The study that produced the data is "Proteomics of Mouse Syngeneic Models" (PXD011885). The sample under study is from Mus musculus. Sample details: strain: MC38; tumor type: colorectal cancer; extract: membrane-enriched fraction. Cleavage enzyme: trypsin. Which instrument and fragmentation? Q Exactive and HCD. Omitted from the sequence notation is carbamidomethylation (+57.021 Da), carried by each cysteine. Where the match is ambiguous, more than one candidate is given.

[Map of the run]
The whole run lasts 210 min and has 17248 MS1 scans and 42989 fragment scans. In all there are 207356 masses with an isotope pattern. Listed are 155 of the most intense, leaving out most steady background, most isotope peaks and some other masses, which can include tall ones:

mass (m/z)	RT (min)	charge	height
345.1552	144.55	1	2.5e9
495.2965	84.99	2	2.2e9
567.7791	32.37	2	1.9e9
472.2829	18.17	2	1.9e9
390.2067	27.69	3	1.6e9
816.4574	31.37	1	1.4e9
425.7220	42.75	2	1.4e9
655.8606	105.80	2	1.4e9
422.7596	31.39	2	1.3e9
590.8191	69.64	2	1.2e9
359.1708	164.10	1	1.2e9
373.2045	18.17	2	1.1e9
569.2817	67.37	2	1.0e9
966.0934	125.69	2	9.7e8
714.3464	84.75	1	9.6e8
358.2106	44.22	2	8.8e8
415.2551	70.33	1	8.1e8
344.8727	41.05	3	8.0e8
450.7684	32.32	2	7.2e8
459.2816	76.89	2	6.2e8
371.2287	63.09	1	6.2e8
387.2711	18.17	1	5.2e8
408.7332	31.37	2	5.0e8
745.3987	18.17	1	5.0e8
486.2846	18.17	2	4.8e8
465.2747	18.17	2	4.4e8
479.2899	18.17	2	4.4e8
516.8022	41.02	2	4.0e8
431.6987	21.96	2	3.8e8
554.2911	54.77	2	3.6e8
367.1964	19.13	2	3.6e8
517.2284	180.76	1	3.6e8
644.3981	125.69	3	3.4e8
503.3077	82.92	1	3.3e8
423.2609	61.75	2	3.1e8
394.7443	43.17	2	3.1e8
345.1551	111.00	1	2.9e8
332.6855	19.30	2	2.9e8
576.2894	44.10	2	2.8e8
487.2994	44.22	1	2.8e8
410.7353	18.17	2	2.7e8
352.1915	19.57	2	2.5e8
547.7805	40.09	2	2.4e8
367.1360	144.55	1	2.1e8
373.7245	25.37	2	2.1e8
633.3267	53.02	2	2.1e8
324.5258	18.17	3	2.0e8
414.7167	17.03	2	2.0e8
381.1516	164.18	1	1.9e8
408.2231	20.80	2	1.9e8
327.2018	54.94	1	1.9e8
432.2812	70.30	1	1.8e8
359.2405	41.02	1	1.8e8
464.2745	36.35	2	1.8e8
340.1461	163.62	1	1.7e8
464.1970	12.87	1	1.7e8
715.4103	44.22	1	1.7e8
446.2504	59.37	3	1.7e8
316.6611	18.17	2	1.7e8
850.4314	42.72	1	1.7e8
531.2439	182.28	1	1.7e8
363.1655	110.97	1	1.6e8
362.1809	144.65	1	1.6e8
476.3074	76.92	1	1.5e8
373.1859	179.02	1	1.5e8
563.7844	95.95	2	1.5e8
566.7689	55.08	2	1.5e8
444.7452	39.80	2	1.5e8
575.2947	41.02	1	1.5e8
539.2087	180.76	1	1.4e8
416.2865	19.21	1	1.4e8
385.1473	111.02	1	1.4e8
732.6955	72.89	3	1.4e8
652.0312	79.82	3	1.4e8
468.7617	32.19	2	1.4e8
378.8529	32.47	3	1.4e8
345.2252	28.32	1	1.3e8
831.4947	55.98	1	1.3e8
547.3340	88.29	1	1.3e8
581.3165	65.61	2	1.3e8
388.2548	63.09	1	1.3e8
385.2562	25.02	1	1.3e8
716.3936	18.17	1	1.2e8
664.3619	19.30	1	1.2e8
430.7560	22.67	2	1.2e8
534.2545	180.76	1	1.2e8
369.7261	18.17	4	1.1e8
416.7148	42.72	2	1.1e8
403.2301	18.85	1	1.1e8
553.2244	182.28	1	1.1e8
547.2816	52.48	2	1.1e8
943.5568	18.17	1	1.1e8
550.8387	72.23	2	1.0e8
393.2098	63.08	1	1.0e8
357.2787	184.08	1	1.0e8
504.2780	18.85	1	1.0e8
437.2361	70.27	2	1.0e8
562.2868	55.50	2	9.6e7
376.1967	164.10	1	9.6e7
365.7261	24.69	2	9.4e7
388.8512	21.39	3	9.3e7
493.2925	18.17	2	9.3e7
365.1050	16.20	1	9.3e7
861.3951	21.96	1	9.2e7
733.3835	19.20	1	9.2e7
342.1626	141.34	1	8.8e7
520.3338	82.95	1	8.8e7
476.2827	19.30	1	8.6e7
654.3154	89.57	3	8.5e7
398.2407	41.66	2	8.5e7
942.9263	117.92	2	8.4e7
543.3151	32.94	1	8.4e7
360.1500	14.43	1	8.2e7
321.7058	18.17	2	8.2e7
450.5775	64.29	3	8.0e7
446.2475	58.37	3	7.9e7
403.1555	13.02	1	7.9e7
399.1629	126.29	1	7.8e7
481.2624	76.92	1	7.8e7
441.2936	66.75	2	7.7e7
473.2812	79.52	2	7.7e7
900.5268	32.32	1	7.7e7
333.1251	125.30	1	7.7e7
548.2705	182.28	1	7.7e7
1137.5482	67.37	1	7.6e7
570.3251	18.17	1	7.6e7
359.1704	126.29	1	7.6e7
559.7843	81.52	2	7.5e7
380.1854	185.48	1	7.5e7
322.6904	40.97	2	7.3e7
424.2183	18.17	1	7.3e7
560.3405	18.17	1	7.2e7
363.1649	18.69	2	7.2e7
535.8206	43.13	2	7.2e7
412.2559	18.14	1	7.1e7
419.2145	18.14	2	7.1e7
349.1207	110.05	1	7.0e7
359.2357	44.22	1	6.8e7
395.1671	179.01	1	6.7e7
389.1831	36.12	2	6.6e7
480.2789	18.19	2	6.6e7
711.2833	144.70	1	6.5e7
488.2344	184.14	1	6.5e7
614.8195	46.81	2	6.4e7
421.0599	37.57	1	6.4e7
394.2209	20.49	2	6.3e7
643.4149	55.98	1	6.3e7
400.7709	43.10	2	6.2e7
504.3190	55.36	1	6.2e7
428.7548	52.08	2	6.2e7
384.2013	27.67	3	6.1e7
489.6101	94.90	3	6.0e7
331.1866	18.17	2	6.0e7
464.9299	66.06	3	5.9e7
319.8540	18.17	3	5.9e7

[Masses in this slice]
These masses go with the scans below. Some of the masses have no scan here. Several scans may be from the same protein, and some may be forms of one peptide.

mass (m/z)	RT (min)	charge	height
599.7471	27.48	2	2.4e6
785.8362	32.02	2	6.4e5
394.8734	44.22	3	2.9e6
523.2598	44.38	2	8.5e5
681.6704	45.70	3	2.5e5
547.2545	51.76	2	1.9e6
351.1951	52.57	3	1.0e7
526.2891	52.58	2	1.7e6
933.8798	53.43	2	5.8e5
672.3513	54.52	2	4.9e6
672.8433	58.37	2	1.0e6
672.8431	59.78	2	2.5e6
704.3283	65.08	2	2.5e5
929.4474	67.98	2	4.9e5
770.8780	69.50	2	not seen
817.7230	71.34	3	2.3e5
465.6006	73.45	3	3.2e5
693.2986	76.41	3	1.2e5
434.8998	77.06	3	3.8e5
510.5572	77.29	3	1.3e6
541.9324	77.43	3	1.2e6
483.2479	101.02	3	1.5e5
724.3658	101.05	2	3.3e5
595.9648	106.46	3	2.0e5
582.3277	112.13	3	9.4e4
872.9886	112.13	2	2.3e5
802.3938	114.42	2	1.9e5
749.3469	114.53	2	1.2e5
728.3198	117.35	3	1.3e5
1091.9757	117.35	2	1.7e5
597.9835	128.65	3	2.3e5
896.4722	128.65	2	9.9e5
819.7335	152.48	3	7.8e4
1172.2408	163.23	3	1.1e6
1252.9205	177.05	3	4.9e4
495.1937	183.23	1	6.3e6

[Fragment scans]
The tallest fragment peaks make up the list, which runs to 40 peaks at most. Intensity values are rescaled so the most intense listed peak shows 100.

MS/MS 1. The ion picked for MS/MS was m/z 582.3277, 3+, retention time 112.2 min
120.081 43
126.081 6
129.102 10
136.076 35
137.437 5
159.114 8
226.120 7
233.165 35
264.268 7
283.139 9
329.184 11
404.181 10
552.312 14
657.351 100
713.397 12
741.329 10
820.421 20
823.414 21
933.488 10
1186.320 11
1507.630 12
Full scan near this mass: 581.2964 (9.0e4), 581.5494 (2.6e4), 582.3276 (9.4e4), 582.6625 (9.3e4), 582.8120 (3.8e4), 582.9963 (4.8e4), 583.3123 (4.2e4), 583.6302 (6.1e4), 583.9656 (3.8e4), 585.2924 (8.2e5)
Ions assigned:
mz,ion
657.351,y6
329.184,y6 2+
820.421,y7 +Y
933.488,y8 +L
713.397,b7
129.102,y1-H2O
233.165,a2
226.120,internal-PQ
283.139,internal-PGQ
552.312,internal-PGQGLV
120.081,F immonium
136.076,Y immonium
What it could be:
- FLPGQGLVLYPQIGDK - 0.90

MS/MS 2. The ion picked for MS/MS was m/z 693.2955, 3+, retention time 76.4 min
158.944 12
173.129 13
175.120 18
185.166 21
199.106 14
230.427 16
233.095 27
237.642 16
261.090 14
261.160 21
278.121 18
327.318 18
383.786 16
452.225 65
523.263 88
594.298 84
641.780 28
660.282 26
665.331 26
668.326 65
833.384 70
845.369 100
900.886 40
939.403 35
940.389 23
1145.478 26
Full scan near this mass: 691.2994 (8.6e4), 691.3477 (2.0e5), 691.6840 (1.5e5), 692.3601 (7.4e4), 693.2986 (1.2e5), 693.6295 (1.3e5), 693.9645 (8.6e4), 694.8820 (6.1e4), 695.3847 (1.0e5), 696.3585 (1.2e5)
Ions assigned:
mz,ion
175.120,y1 +R
452.225,y4 +GYG
523.263,y5 +A
594.298,y6 +A
665.331,y7 +A
1145.478,y11
641.780,y12 2+ +H
845.369,y15 2+ +PFY
261.090,b2 +ME
900.886,y16-NH3 2+
233.095,a2
660.282,internal-PFYHD
What it could be:
- MEQPFYHDDSYAAAGYGR - 0.99

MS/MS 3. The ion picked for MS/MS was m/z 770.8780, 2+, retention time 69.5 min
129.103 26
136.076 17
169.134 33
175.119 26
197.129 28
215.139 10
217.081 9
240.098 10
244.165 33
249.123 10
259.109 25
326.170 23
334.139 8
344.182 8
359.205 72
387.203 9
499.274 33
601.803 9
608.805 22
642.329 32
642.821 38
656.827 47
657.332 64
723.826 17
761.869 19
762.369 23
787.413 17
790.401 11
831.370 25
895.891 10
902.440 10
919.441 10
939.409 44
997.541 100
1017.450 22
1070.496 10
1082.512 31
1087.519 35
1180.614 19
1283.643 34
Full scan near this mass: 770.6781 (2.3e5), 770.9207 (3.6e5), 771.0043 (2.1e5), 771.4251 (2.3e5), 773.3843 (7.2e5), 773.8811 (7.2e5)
Ions assigned:
mz,ion
175.119,y1 +R
787.413,y6
902.440,y7 +D
1087.519,y9 +GQ
1283.643,y11 +PV
642.329,y11 2+
1070.496,y9-NH3
240.098,b2-H2O
761.869,parent-H2O 2+
762.369,parent-NH3 2+
326.170,internal-EPV
What it could be:
- QEPVGQDCPELLR - 0.90

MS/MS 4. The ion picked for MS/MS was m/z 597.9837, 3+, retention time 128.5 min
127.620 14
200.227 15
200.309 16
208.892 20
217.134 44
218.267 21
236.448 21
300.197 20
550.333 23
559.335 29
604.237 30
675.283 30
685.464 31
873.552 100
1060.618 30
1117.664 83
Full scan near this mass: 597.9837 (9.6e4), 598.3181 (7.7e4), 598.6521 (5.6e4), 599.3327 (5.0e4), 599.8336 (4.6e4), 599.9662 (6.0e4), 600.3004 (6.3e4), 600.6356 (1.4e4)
Ions assigned:
mz,ion
685.464,y6
873.552,y8 +ST
1117.664,y10 +PF
559.335,y10 2+
604.237,b5
675.283,b6 +A
550.333,y10-H2O 2+
What it could be:
- SCENLAPFSTALQLLK - 0.90

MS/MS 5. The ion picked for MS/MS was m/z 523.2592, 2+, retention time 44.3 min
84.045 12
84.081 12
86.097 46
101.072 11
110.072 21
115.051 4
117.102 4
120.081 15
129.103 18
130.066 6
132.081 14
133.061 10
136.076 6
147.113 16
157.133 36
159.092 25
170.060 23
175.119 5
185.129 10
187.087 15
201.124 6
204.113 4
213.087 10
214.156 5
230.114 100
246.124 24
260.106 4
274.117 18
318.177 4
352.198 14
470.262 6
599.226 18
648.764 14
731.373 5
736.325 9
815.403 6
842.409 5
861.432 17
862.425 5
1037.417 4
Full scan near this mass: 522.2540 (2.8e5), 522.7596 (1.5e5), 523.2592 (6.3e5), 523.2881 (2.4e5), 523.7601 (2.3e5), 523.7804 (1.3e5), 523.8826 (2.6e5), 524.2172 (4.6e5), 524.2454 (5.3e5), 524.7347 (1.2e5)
Ions assigned:
mz,ion
147.113,y1 +K
318.177,y3 +NG
731.373,y7
129.103,y1-H2O
842.409,y8-NH3
84.045,Q-NH3 immonium
84.081,K-NH3 immonium
86.097,L/I immonium
101.072,Q immonium
159.092,W immonium
What it could be:
- WQNADLNGK - 0.65
- something else - 0.35

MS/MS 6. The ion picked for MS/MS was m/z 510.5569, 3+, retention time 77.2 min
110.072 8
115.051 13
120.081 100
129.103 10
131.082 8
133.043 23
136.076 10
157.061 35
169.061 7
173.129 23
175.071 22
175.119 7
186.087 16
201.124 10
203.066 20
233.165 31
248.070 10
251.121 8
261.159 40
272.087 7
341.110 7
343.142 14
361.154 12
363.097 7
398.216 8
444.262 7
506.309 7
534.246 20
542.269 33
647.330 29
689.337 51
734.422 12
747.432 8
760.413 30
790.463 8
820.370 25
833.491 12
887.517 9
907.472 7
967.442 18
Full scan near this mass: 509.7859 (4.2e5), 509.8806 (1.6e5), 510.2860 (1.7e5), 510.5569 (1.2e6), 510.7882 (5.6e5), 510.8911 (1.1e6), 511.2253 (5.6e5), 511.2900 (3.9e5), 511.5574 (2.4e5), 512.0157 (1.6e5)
Ions assigned:
mz,ion
261.159,y2 +NK
131.082,y2 2+
398.216,y3 +H
542.269,y5 +GS
689.337,y6 +F
820.370,y7 +M
967.442,y8 +F
203.066,b2 +SD
363.097,b3 +C
129.103,y1-H2O
175.071,a2
173.129,internal-SL-CO
201.124,internal-SL
248.070,internal-CS
343.142,internal-CSL-H2O
361.154,internal-CSL
110.072,H immonium
120.081,F immonium
133.043,C(cam) immonium
What it could be:
- SDCSLFMFGSHNK - 0.99

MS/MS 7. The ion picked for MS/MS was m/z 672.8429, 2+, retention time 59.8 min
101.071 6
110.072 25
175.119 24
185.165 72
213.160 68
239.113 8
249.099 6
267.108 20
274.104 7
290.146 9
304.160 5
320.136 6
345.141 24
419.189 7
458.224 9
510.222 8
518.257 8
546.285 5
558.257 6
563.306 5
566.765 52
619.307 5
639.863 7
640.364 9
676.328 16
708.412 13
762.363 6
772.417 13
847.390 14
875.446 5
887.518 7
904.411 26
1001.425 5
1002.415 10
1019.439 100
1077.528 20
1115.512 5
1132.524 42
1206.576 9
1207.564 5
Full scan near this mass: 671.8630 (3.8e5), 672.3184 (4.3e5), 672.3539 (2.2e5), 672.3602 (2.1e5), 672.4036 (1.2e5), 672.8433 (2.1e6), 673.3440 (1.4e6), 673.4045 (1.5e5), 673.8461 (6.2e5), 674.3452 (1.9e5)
Ions assigned:
mz,ion
175.119,y1 +R
290.146,y2 +D
419.189,y3 +E
518.257,y4 +V
619.307,y5 +T
676.328,y6 +G
847.390,y8 +GN
904.411,y9 +G
1019.439,y10 +N[Deamidated]
510.222,y10 2+
1132.524,y11 +I
566.765,y11 2+
213.160,b2 +LV
1001.425,y10-H2O
1002.415,y10-NH3
558.257,y11-NH3 2+
185.165,a2
What it could be:
- LVIN[Deamidated]GGNGTVEDR - 0.99

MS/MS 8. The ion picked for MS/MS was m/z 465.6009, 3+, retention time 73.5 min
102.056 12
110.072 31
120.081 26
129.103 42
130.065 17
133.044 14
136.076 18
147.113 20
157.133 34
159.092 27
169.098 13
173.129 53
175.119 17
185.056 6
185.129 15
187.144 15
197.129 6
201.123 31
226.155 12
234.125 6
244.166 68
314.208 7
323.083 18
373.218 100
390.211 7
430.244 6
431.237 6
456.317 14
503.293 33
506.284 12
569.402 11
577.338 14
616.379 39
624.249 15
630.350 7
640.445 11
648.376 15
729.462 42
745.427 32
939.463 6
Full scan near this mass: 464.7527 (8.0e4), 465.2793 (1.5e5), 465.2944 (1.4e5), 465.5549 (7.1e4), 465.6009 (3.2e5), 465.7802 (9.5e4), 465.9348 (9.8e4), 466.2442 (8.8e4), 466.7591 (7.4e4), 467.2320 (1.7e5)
Ions assigned:
mz,ion
147.113,y1 +K
244.166,y2 +P
456.317,y4 +LV
569.402,y5 +L
640.445,y6 +A
939.463,b9
129.103,y1-H2O
226.155,y2-H2O
133.044,a1
110.072,H immonium
What it could be:
- CTTAAHLALLVPK - 0.90

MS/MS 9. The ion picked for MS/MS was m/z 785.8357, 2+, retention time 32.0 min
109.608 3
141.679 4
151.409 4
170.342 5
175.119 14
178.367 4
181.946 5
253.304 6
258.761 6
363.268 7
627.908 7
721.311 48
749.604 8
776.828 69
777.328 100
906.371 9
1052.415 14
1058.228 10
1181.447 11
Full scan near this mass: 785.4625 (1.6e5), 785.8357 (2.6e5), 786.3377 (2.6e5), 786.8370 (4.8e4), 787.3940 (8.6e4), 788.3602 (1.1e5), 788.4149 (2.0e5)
Ions assigned:
mz,ion
175.119,y1 +R
777.328,y6
906.371,y7 +E
721.311,y11 2+
1052.415,b8
1181.447,b9 +E
776.828,parent-H2O 2+
What it could be:
- ESRYEEEEEQSR - 0.99

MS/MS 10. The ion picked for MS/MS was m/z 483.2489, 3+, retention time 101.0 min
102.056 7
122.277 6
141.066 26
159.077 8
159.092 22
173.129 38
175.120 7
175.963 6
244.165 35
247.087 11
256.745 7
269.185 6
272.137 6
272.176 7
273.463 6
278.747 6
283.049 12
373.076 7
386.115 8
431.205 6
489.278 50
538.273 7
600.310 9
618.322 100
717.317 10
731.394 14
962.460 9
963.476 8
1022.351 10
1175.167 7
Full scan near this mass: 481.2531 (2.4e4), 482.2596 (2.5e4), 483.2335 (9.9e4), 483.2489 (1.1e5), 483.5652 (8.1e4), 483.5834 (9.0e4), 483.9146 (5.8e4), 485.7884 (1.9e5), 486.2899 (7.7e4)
Ions assigned:
mz,ion
175.120,y1 +R
489.278,y4 +SLN
618.322,y5 +E
731.394,y6 +L
717.317,b6
272.137,y2-NH3
600.310,y5-H2O
173.129,a2
102.056,E immonium
What it could be:
- SIECNLLESLNR - 0.80
- SIECNLLESINR - 0.10

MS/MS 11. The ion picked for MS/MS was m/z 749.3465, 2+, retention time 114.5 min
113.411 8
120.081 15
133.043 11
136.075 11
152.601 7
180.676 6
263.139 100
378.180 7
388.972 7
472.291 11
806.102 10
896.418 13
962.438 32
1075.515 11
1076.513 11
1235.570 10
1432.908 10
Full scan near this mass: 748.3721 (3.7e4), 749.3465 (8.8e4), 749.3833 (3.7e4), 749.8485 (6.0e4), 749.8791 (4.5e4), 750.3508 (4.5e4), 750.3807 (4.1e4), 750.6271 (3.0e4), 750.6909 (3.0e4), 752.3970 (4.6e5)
Ions assigned:
mz,ion
263.139,y2 +PF
962.438,b8
1075.515,b9 +L
1235.570,b10 +C
120.081,F immonium
133.043,C(cam) immonium
1076.513,b9 iso1
What it could be:
- HFQEVSSFLCPF - 0.80
- something else - 0.20

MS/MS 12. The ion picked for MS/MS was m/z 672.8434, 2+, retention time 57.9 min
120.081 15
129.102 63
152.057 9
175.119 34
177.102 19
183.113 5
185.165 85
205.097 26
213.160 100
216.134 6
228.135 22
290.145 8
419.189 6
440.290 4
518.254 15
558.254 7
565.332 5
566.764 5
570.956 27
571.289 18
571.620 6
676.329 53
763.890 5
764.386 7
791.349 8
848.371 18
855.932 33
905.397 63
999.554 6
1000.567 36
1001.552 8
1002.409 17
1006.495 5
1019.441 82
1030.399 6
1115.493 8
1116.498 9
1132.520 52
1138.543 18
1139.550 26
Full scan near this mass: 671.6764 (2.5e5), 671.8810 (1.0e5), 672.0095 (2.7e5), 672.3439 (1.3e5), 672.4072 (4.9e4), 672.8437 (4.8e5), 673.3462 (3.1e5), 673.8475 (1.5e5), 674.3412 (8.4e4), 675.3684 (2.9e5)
Same precursor as scan 7, but 2 min earlier. A modification may sit on another residue here, which would move the fragments between the two sites. Recurring here: scan 7's y1, y2, y3, y4, y6, y10, y11 and y11 2+.
Ions assigned:
mz,ion
175.119,y1 +R
290.145,y2 +D
419.189,y3 +E
518.254,y4 +V
676.329,y6 +GT
791.349,y7 +N[Deamidated]
848.371,y8 +G
905.397,y9 +G
1019.441,y10 +N
1132.520,y11 +I
566.764,y11 2+
213.160,b2 +LV
440.290,b4 +IN
1002.409,y10-NH3
1115.493,y11-NH3
558.254,y11-NH3 2+
185.165,a2
228.135,internal-IN
1116.498,y11-NH3 iso1
What it could be:
- LVINGGN[Deamidated]GTVEDR - 0.99

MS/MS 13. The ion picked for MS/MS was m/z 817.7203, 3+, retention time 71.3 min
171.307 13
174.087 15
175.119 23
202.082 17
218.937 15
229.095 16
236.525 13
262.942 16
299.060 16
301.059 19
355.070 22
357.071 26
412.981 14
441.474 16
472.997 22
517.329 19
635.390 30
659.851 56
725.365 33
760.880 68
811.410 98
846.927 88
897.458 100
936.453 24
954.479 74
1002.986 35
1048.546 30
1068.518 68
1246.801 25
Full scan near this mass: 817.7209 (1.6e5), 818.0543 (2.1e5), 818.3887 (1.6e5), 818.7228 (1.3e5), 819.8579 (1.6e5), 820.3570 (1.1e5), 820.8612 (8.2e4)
Ions assigned:
mz,ion
175.119,y1 +R
635.390,y5
1048.546,y10
659.851,y13 2+ +GGR
725.365,y14 2+ +M
760.880,y15 2+ +A
811.410,y16 2+ +T
846.927,y17 2+ +A
897.458,y18 2+ +T
954.479,y19 2+ +N
1068.518,y21 2+ +NN
202.082,b2 +NS
1002.986,y20-NH3 2+
174.087,a2
229.095,internal-NN
What it could be:
- NSNNNNTATAMGGRPGSGDLAYLR - 0.99

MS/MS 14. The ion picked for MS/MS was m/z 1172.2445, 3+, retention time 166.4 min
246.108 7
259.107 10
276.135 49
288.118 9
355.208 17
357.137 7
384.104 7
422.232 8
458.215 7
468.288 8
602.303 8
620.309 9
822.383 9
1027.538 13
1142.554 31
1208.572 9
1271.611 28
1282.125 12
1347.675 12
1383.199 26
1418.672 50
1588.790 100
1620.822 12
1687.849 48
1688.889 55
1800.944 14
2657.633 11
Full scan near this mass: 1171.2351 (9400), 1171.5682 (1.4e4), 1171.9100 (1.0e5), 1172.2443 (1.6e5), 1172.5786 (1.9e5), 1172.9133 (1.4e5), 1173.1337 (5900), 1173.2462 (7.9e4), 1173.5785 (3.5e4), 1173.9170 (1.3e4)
Ions assigned: nothing assigned
What it could be: unidentified

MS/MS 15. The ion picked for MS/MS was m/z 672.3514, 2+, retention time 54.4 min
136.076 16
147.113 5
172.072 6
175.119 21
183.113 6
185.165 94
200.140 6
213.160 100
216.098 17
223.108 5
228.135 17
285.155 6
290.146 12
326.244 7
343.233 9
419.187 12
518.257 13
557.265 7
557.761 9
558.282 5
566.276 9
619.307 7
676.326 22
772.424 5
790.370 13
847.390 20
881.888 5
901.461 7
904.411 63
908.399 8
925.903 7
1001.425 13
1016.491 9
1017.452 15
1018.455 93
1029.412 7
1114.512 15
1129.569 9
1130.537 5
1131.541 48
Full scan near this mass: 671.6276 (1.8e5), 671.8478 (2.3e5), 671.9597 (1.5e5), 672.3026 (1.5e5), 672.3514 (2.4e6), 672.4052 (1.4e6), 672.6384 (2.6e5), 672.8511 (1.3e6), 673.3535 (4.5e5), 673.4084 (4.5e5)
Relative to scan 7, the neutral mass is about 0.98 Da lighter. The peaks in common include that scan's y1, y2, y3, y4, y5, y6, y8 and y9. Shifted by that mass, divided by the ion's charge: that scan's y10 to 1018.455, y11 to 1131.541, y11 2+ to 566.276.
Ions assigned:
mz,ion
175.119,y1 +R
290.146,y2 +D
419.187,y3 +E
518.257,y4 +V
619.307,y5 +T
676.326,y6 +G
790.370,y7 +N
847.390,y8 +G
904.411,y9 +G
1018.455,y10 +N
1131.541,y11 +I
566.276,y11 2+
213.160,b2 +LV
326.244,b3 +I
1001.425,y10-NH3
1114.512,y11-NH3
557.265,y11-H2O 2+
557.761,y11-NH3 2+
185.165,a2
172.072,internal-NG
200.140,internal-IN-CO
228.135,internal-IN
285.155,internal-ING
What it could be:
- LVINGGNGTVEDR - 0.99

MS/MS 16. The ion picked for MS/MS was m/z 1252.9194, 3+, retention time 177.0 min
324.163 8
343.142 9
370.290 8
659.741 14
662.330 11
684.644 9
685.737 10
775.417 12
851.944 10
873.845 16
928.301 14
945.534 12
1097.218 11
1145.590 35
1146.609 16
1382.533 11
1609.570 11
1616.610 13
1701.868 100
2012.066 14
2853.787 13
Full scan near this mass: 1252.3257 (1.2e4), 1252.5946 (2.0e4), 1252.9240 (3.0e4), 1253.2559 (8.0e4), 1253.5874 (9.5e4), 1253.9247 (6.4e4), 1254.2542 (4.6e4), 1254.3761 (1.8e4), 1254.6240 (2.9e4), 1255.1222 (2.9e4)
Ions assigned:
mz,ion
662.330,y5
775.417,y6 +I
945.534,y8 +AV
1145.590,y10 +AE
1701.868,y15
928.301,b9
343.142,internal-NMP
What it could be:
- CPDGGDNPDSSNTALNMPVIPMNTIAEAVIEMINR - 0.60
- something else - 0.40

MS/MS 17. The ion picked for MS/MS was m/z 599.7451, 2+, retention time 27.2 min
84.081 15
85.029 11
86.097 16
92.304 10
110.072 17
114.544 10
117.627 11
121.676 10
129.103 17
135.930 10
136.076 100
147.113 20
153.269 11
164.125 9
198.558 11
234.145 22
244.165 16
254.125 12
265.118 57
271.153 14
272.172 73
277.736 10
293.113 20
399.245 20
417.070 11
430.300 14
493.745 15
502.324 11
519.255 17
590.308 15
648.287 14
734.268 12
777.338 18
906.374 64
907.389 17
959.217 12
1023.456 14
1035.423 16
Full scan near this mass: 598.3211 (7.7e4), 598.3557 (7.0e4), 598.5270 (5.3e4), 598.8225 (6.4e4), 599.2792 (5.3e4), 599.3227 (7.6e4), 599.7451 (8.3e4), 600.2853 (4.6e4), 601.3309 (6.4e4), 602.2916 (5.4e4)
Ions assigned:
mz,ion
519.255,y4
648.287,y5 +E
777.338,y6 +E
906.374,y7 +E
1035.423,y8 +E
293.113,b2 +YE
265.118,a2
136.076,Y immonium
What it could be:
- YEEEEEQSR - 0.90

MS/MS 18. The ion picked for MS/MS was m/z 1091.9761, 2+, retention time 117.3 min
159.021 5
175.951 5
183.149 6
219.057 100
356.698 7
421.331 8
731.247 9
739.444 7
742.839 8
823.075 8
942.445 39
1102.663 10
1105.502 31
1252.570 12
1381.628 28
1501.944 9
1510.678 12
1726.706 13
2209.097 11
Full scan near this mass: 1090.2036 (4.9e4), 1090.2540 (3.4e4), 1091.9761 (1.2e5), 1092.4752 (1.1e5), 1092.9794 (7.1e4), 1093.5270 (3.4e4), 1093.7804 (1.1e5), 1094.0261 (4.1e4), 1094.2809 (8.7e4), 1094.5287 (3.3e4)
Ions assigned:
mz,ion
942.445,y7
1105.502,y8 +Y
1252.570,y9 +F
1381.628,y10 +E
1510.678,y11 +E
1726.706,y13 +SE
What it could be:
- MDPLSEEEFYSQFYNQR - 0.90

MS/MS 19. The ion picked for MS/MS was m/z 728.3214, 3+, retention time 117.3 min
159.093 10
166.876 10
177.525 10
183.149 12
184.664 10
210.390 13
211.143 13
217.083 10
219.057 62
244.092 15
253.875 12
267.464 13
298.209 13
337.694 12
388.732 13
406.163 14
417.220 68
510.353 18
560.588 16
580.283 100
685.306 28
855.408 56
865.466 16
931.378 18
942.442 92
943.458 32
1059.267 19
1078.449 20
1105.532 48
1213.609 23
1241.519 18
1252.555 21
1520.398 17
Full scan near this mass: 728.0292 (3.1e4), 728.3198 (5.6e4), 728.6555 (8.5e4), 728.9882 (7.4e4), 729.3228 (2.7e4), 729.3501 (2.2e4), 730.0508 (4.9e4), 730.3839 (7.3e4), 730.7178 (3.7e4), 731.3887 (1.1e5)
Ions assigned:
mz,ion
417.220,y3 +NQR
580.283,y4 +Y
855.408,y6 +QF
942.442,y7 +S
1252.555,y9 +FY
931.378,b8
1078.449,b9 +F
1241.519,b10 +Y
183.149,internal-PL-CO
211.143,internal-PL
217.083,internal-SE
406.163,internal-EEF
685.306,internal-PLSEEE
What it could be:
- MDPLSEEEFYSQFYNQR - 0.90

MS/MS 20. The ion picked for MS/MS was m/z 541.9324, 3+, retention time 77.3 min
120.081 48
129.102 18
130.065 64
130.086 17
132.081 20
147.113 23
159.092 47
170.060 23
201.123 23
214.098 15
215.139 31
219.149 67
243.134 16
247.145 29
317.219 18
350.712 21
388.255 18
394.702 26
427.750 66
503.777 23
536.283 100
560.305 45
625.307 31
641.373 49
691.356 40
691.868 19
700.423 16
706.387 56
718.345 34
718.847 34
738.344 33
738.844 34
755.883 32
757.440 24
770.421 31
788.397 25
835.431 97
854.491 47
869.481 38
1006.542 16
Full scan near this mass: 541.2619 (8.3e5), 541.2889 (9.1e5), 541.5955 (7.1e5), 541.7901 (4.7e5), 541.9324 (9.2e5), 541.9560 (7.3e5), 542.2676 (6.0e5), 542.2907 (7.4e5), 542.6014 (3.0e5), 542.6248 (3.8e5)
Ions assigned:
mz,ion
147.113,y1 +K
317.219,y3 +GL
388.255,y4 +A
560.305,y6 +GD
788.397,y8 +PM
394.702,y8 2+
243.134,b2 +EL
247.145,b4 2+ +HL
129.102,y1-H2O
130.086,y1-NH3
215.139,a2
What it could be:
- ELHLNDNPMGDAGLK - 0.99
Probable co-eluting peptide: IEEVFHVEPQLQR [z=3] - y5 641.373, y6 770.421, y7 869.481, y8 1006.542

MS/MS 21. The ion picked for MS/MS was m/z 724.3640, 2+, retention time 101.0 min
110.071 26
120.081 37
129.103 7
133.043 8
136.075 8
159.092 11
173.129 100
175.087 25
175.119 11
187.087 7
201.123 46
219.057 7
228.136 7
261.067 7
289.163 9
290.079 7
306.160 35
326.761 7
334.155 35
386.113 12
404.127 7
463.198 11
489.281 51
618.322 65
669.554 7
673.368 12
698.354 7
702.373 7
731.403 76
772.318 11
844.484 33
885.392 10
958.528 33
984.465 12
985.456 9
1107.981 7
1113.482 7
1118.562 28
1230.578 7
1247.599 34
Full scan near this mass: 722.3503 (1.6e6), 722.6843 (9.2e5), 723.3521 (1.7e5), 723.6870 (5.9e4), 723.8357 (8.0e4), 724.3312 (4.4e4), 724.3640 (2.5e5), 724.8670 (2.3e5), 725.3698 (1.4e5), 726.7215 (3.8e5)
Ions assigned:
mz,ion
175.119,y1 +R
289.163,y2 +N
489.281,y4 +SL
618.322,y5 +E
731.403,y6 +L
844.484,y7 +L
958.528,y8 +N
1118.562,y9 +C
1247.599,y10 +E
201.123,b2 +SI
1230.578,y10-NH3
173.129,a2
228.136,internal-NL
290.079,internal-EC
133.043,C(cam) immonium
What it could be:
- SIECNLLESLNR - 0.85
- SIECNLLESINR - 0.10

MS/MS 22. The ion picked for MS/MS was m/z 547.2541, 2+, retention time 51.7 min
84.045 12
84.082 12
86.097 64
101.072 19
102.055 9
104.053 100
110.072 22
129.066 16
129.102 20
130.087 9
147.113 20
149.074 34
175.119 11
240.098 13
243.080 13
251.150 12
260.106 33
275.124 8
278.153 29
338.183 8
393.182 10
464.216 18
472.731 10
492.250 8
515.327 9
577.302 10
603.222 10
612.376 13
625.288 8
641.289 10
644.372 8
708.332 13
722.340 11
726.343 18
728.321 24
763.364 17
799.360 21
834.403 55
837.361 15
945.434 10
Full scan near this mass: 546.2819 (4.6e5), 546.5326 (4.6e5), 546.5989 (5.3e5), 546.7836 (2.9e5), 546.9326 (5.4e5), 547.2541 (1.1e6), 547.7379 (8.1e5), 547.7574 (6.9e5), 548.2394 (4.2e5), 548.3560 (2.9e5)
Ions assigned:
mz,ion
147.113,y1 +K
278.153,y2 +M
464.216,y4 +GE
577.302,y5 +I
763.364,y7 +GE
834.403,y8 +A
260.106,b2 +MQ
129.102,y1-H2O
130.087,y1-NH3
945.434,y9-NH3
472.731,y9-H2O 2+
243.080,b2-NH3
129.066,internal-AG
84.045,E-H2O immonium
84.082,K-NH3 immonium
86.097,L/I immonium
101.072,Q immonium
102.055,E immonium
104.053,M immonium
What it could be:
- MQAGEIGEMK - 0.99

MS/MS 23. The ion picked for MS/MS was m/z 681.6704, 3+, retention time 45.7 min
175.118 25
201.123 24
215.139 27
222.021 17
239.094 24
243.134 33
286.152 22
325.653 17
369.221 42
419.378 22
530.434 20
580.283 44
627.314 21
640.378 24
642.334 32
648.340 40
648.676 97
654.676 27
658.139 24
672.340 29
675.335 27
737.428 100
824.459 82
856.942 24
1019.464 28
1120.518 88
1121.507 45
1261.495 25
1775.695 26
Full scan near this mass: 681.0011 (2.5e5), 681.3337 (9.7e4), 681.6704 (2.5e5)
Ions assigned: nothing assigned
What it could be: no reliable match

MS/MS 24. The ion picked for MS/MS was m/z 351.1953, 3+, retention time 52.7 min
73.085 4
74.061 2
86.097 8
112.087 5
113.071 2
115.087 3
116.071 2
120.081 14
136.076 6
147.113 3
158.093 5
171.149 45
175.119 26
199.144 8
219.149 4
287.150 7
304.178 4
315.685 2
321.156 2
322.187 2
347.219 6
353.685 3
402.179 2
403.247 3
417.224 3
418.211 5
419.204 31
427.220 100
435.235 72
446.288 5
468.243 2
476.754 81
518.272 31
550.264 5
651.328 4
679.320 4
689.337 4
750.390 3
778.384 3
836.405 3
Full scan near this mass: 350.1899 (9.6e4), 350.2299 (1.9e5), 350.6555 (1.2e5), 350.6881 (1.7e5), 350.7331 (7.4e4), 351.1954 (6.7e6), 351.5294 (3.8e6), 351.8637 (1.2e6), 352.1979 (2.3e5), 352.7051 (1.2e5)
Ions assigned:
mz,ion
175.119,y1 +R
435.235,y3 +PY
550.264,y4 +D
353.685,y5 2+ +R
427.220,y6 2+ +F
476.754,y7 2+ +V
199.144,b2 +VV
158.093,y1-NH3
321.156,y2-NH3
417.224,y3-H2O
418.211,y3-NH3
689.337,y5-NH3
836.405,y6-NH3
468.243,y7-NH3 2+
171.149,a2
304.178,internal-FR
403.247,internal-VFR
419.204,internal-FRD
518.272,internal-VFRD
112.087,R-NH3 immonium
120.081,F immonium
136.076,Y immonium
What it could be:
- VVFRDPYR - 0.99

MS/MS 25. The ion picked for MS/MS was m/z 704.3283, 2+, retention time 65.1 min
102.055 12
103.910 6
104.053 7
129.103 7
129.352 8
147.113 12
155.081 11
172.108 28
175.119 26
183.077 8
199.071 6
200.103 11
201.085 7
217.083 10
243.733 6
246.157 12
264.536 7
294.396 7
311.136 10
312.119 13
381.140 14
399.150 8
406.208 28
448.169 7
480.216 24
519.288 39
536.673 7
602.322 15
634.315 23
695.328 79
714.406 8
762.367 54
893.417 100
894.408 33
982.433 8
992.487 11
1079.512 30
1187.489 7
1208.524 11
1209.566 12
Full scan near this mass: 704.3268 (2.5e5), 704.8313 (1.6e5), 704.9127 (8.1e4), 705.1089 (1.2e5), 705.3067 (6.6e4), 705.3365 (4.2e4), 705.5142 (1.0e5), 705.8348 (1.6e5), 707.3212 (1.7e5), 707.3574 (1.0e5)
Ions assigned:
mz,ion
175.119,y1 +R
406.208,y4 +GSS
519.288,y5 +L
634.315,y6 +D
762.367,y7 +Q
893.417,y8 +M
992.487,y9 +V
1079.512,y10 +S
200.103,b2 +QA
183.077,b2-NH3
311.136,b3-H2O
312.119,b3-NH3
399.150,b4-NH3
172.108,a2
695.328,parent-H2O 2+
199.071,internal-ES-H2O
201.085,internal-AE
217.083,internal-ES
102.055,E immonium
104.053,M immonium
What it could be:
- QAESVMQDLGSSR - 0.90

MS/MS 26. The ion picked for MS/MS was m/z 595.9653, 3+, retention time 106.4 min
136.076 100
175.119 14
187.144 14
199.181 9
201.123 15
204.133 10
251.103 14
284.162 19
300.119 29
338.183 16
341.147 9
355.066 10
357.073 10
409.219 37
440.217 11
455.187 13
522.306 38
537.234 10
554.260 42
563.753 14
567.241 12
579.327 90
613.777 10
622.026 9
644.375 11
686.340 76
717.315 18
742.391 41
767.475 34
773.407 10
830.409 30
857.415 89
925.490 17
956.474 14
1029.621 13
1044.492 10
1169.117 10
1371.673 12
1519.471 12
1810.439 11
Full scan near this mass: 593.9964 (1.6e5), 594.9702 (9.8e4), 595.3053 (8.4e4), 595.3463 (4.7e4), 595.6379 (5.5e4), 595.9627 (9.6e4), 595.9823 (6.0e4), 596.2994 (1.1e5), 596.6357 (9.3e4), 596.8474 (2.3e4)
Ions assigned:
mz,ion
175.119,y1 +R
338.183,y2 +Y
409.219,y3 +A
522.306,y4 +L
579.327,y5 +G
742.391,y6 +Y
857.415,y7 +D
956.474,y8 +V
455.187,b4
554.260,b5 +V
717.315,b6 +Y
830.409,b7 +L
1044.492,b9 +VD
537.234,b5-NH3
341.147,internal-PDQ
440.217,internal-PDQV
136.076,Y immonium
What it could be:
- NPDQVYLVDYGLAYR - 0.99

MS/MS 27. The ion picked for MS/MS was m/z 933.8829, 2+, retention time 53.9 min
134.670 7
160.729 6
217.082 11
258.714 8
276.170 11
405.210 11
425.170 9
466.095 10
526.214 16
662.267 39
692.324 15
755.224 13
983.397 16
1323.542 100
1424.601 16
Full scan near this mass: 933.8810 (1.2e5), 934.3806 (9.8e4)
Ions assigned:
mz,ion
276.170,y2 +TR
405.210,y3 +E
692.324,y6 +TAD
983.397,y8 +CM
1323.542,y11 +PDQ
662.267,y11 2+
1424.601,y12 +T
425.170,b4-H2O
526.214,b5-H2O
217.082,internal-SE
What it could be:
- EPSETPDQCMTADETR - 0.90

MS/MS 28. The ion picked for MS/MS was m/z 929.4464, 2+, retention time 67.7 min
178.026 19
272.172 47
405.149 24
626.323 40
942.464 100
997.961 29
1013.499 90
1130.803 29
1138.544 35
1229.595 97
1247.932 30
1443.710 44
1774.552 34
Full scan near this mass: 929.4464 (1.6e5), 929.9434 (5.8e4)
Ions assigned:
mz,ion
272.172,y2 +PR
626.323,y6
942.464,y10
1013.499,y11 +A
1229.595,y13 +SE
1443.710,y15 +TL
What it could be:
- ADEVTLSEAGSTAGPAEPR - 0.90

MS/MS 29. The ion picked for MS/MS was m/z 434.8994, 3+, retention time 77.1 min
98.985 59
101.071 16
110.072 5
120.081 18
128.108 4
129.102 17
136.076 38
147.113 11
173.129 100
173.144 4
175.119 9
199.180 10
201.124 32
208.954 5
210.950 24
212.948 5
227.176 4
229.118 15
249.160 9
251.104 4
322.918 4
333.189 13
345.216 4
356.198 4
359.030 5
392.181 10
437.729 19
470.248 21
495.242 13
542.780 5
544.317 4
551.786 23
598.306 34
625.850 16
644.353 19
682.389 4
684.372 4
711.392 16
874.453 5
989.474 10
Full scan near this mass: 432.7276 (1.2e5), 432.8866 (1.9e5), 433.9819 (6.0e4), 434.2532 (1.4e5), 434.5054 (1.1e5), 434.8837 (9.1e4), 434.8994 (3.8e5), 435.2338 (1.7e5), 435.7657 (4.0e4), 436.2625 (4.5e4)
Ions assigned:
mz,ion
175.119,y1 +R
333.189,y3 +TG
470.248,y4 +H
598.306,y5 +Q
711.392,y6 +L
356.198,y6 2+
874.453,y7 +Y
437.729,y7 2+
989.474,y8 +D
495.242,y8 2+
551.786,y9 2+ +L
201.124,b2 +TV
542.780,y9-H2O 2+
173.129,a2
229.118,internal-LD
392.181,internal-LDY
101.071,Q immonium
110.072,H immonium
136.076,Y immonium
What it could be:
- TVLDYLQHTGR - 0.99

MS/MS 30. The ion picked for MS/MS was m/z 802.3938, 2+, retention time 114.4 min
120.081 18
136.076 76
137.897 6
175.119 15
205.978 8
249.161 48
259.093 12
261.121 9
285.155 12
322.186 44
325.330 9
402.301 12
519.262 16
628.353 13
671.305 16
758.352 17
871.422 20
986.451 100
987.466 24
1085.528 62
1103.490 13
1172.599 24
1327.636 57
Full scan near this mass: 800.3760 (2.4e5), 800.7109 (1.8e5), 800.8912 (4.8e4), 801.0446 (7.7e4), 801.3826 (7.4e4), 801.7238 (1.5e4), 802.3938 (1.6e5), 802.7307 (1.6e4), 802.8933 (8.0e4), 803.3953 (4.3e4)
Ions assigned:
mz,ion
175.119,y1 +R
322.186,y2 +F
671.305,y5 +SFD
758.352,y6 +S
871.422,y7 +L
986.451,y8 +D
1085.528,y9 +V
1327.636,y12 +GNA
519.262,b5
249.161,a2
285.155,internal-LGN
120.081,F immonium
136.076,Y immonium
What it could be:
- YLGNAVDLSSFDFR - 0.99

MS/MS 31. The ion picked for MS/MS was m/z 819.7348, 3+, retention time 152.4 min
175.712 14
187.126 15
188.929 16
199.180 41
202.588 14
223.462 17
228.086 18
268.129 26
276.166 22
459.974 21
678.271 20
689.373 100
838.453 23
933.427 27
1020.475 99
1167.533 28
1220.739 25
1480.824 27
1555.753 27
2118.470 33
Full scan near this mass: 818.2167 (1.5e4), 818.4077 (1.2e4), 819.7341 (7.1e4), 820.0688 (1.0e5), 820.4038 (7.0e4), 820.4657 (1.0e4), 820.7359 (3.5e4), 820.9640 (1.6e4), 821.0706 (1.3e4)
Ions assigned:
mz,ion
276.166,y2 +TR
689.373,y6
1020.475,y9 +SDE
1167.533,y10 +F
199.180,a2
What it could be:
- LIESLSQMLSMGFSDEGGWLTR - 0.60
- something else - 0.40

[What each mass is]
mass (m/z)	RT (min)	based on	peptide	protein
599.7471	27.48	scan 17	YEEEEEQSR	Supt16h
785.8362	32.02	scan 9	ESRYEEEEEQSR	Supt16h
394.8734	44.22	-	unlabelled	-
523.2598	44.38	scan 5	WQNADLNGK (uncertain)	Ide, if the peptide is right
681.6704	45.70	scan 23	unlabelled	-
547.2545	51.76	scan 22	MQAGEIGEMK	Ybx3
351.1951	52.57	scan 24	VVFRDPYR	Rpl8
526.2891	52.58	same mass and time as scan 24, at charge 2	VVFRDPYR	Rpl8
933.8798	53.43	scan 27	EPSETPDQCMTADETR	Cd44
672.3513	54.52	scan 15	LVINGGNGTVEDR	Cd44
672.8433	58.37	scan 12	LVINGGN[Deamidated]GTVEDR	Cd44
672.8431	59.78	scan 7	LVIN[Deamidated]GGNGTVEDR	Cd44
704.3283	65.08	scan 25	QAESVMQDLGSSR	Trip12
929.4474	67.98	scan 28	ADEVTLSEAGSTAGPAEPR	Palm
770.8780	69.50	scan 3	QEPVGQDCPELLR	Mlkl
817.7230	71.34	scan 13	NSNNNNTATAMGGRPGSGDLAYLR	Lemd3
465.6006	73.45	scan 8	CTTAAHLALLVPK	Slc12a4
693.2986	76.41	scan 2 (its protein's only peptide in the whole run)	MEQPFYHDDSYAAAGYGR	Junb (rests on one peptide)
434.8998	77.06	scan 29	TVLDYLQHTGR	Klra4
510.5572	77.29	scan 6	SDCSLFMFGSHNK	Rpf2
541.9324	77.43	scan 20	ELHLNDNPMGDAGLK	Rnh1
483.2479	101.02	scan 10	SIECNLLESLNR (I or L uncertain)	Klra4
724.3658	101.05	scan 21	SIECNLLESLNR	Klra4
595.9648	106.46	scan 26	NPDQVYLVDYGLAYR	Vrk1
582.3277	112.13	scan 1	FLPGQGLVLYPQIGDK	Efnb2
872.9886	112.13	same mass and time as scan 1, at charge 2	FLPGQGLVLYPQIGDK	Efnb2
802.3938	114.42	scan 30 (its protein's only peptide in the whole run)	YLGNAVDLSSFDFR	Mbd2 (rests on one peptide)
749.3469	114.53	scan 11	HFQEVSSFLCPF (uncertain)	Rpl7l1, if the peptide is right
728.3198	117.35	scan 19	MDPLSEEEFYSQFYNQR	Apobec3
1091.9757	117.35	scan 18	MDPLSEEEFYSQFYNQR	Apobec3
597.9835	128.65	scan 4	SCENLAPFSTALQLLK	Aimp2
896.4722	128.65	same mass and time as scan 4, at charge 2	SCENLAPFSTALQLLK	Aimp2
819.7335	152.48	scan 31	LIESLSQMLSMGFSDEGGWLTR (uncertain)	Sqstm1, if the peptide is right
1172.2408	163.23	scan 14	unlabelled	-
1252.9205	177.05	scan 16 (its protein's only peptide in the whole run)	CPDGGDNPDSSNTALNMPVIPMNTIAEAVIEMINR (uncertain)	Ogt, if the peptide is right (rests on one peptide)
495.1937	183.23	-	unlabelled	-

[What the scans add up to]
- Scans 7, 12, 15 and 27: 2 peptides of CD44 antigen (Cd44, P15379). These scans cover residues 718-730 and 752-767 of its 778 residues.
- Scans 9 and 17: 2 peptides of FACT complex subunit SPT16 (Supt16h, Q920B9). These scans cover residues 1003-1014 of its 1047 residues.
- Scans 10, 21 and 29: 2 peptides of Killer cell lectin-like receptor 4 (Klra4, Q60651). These scans cover residues 106-117 and 128-138 of its 263 residues.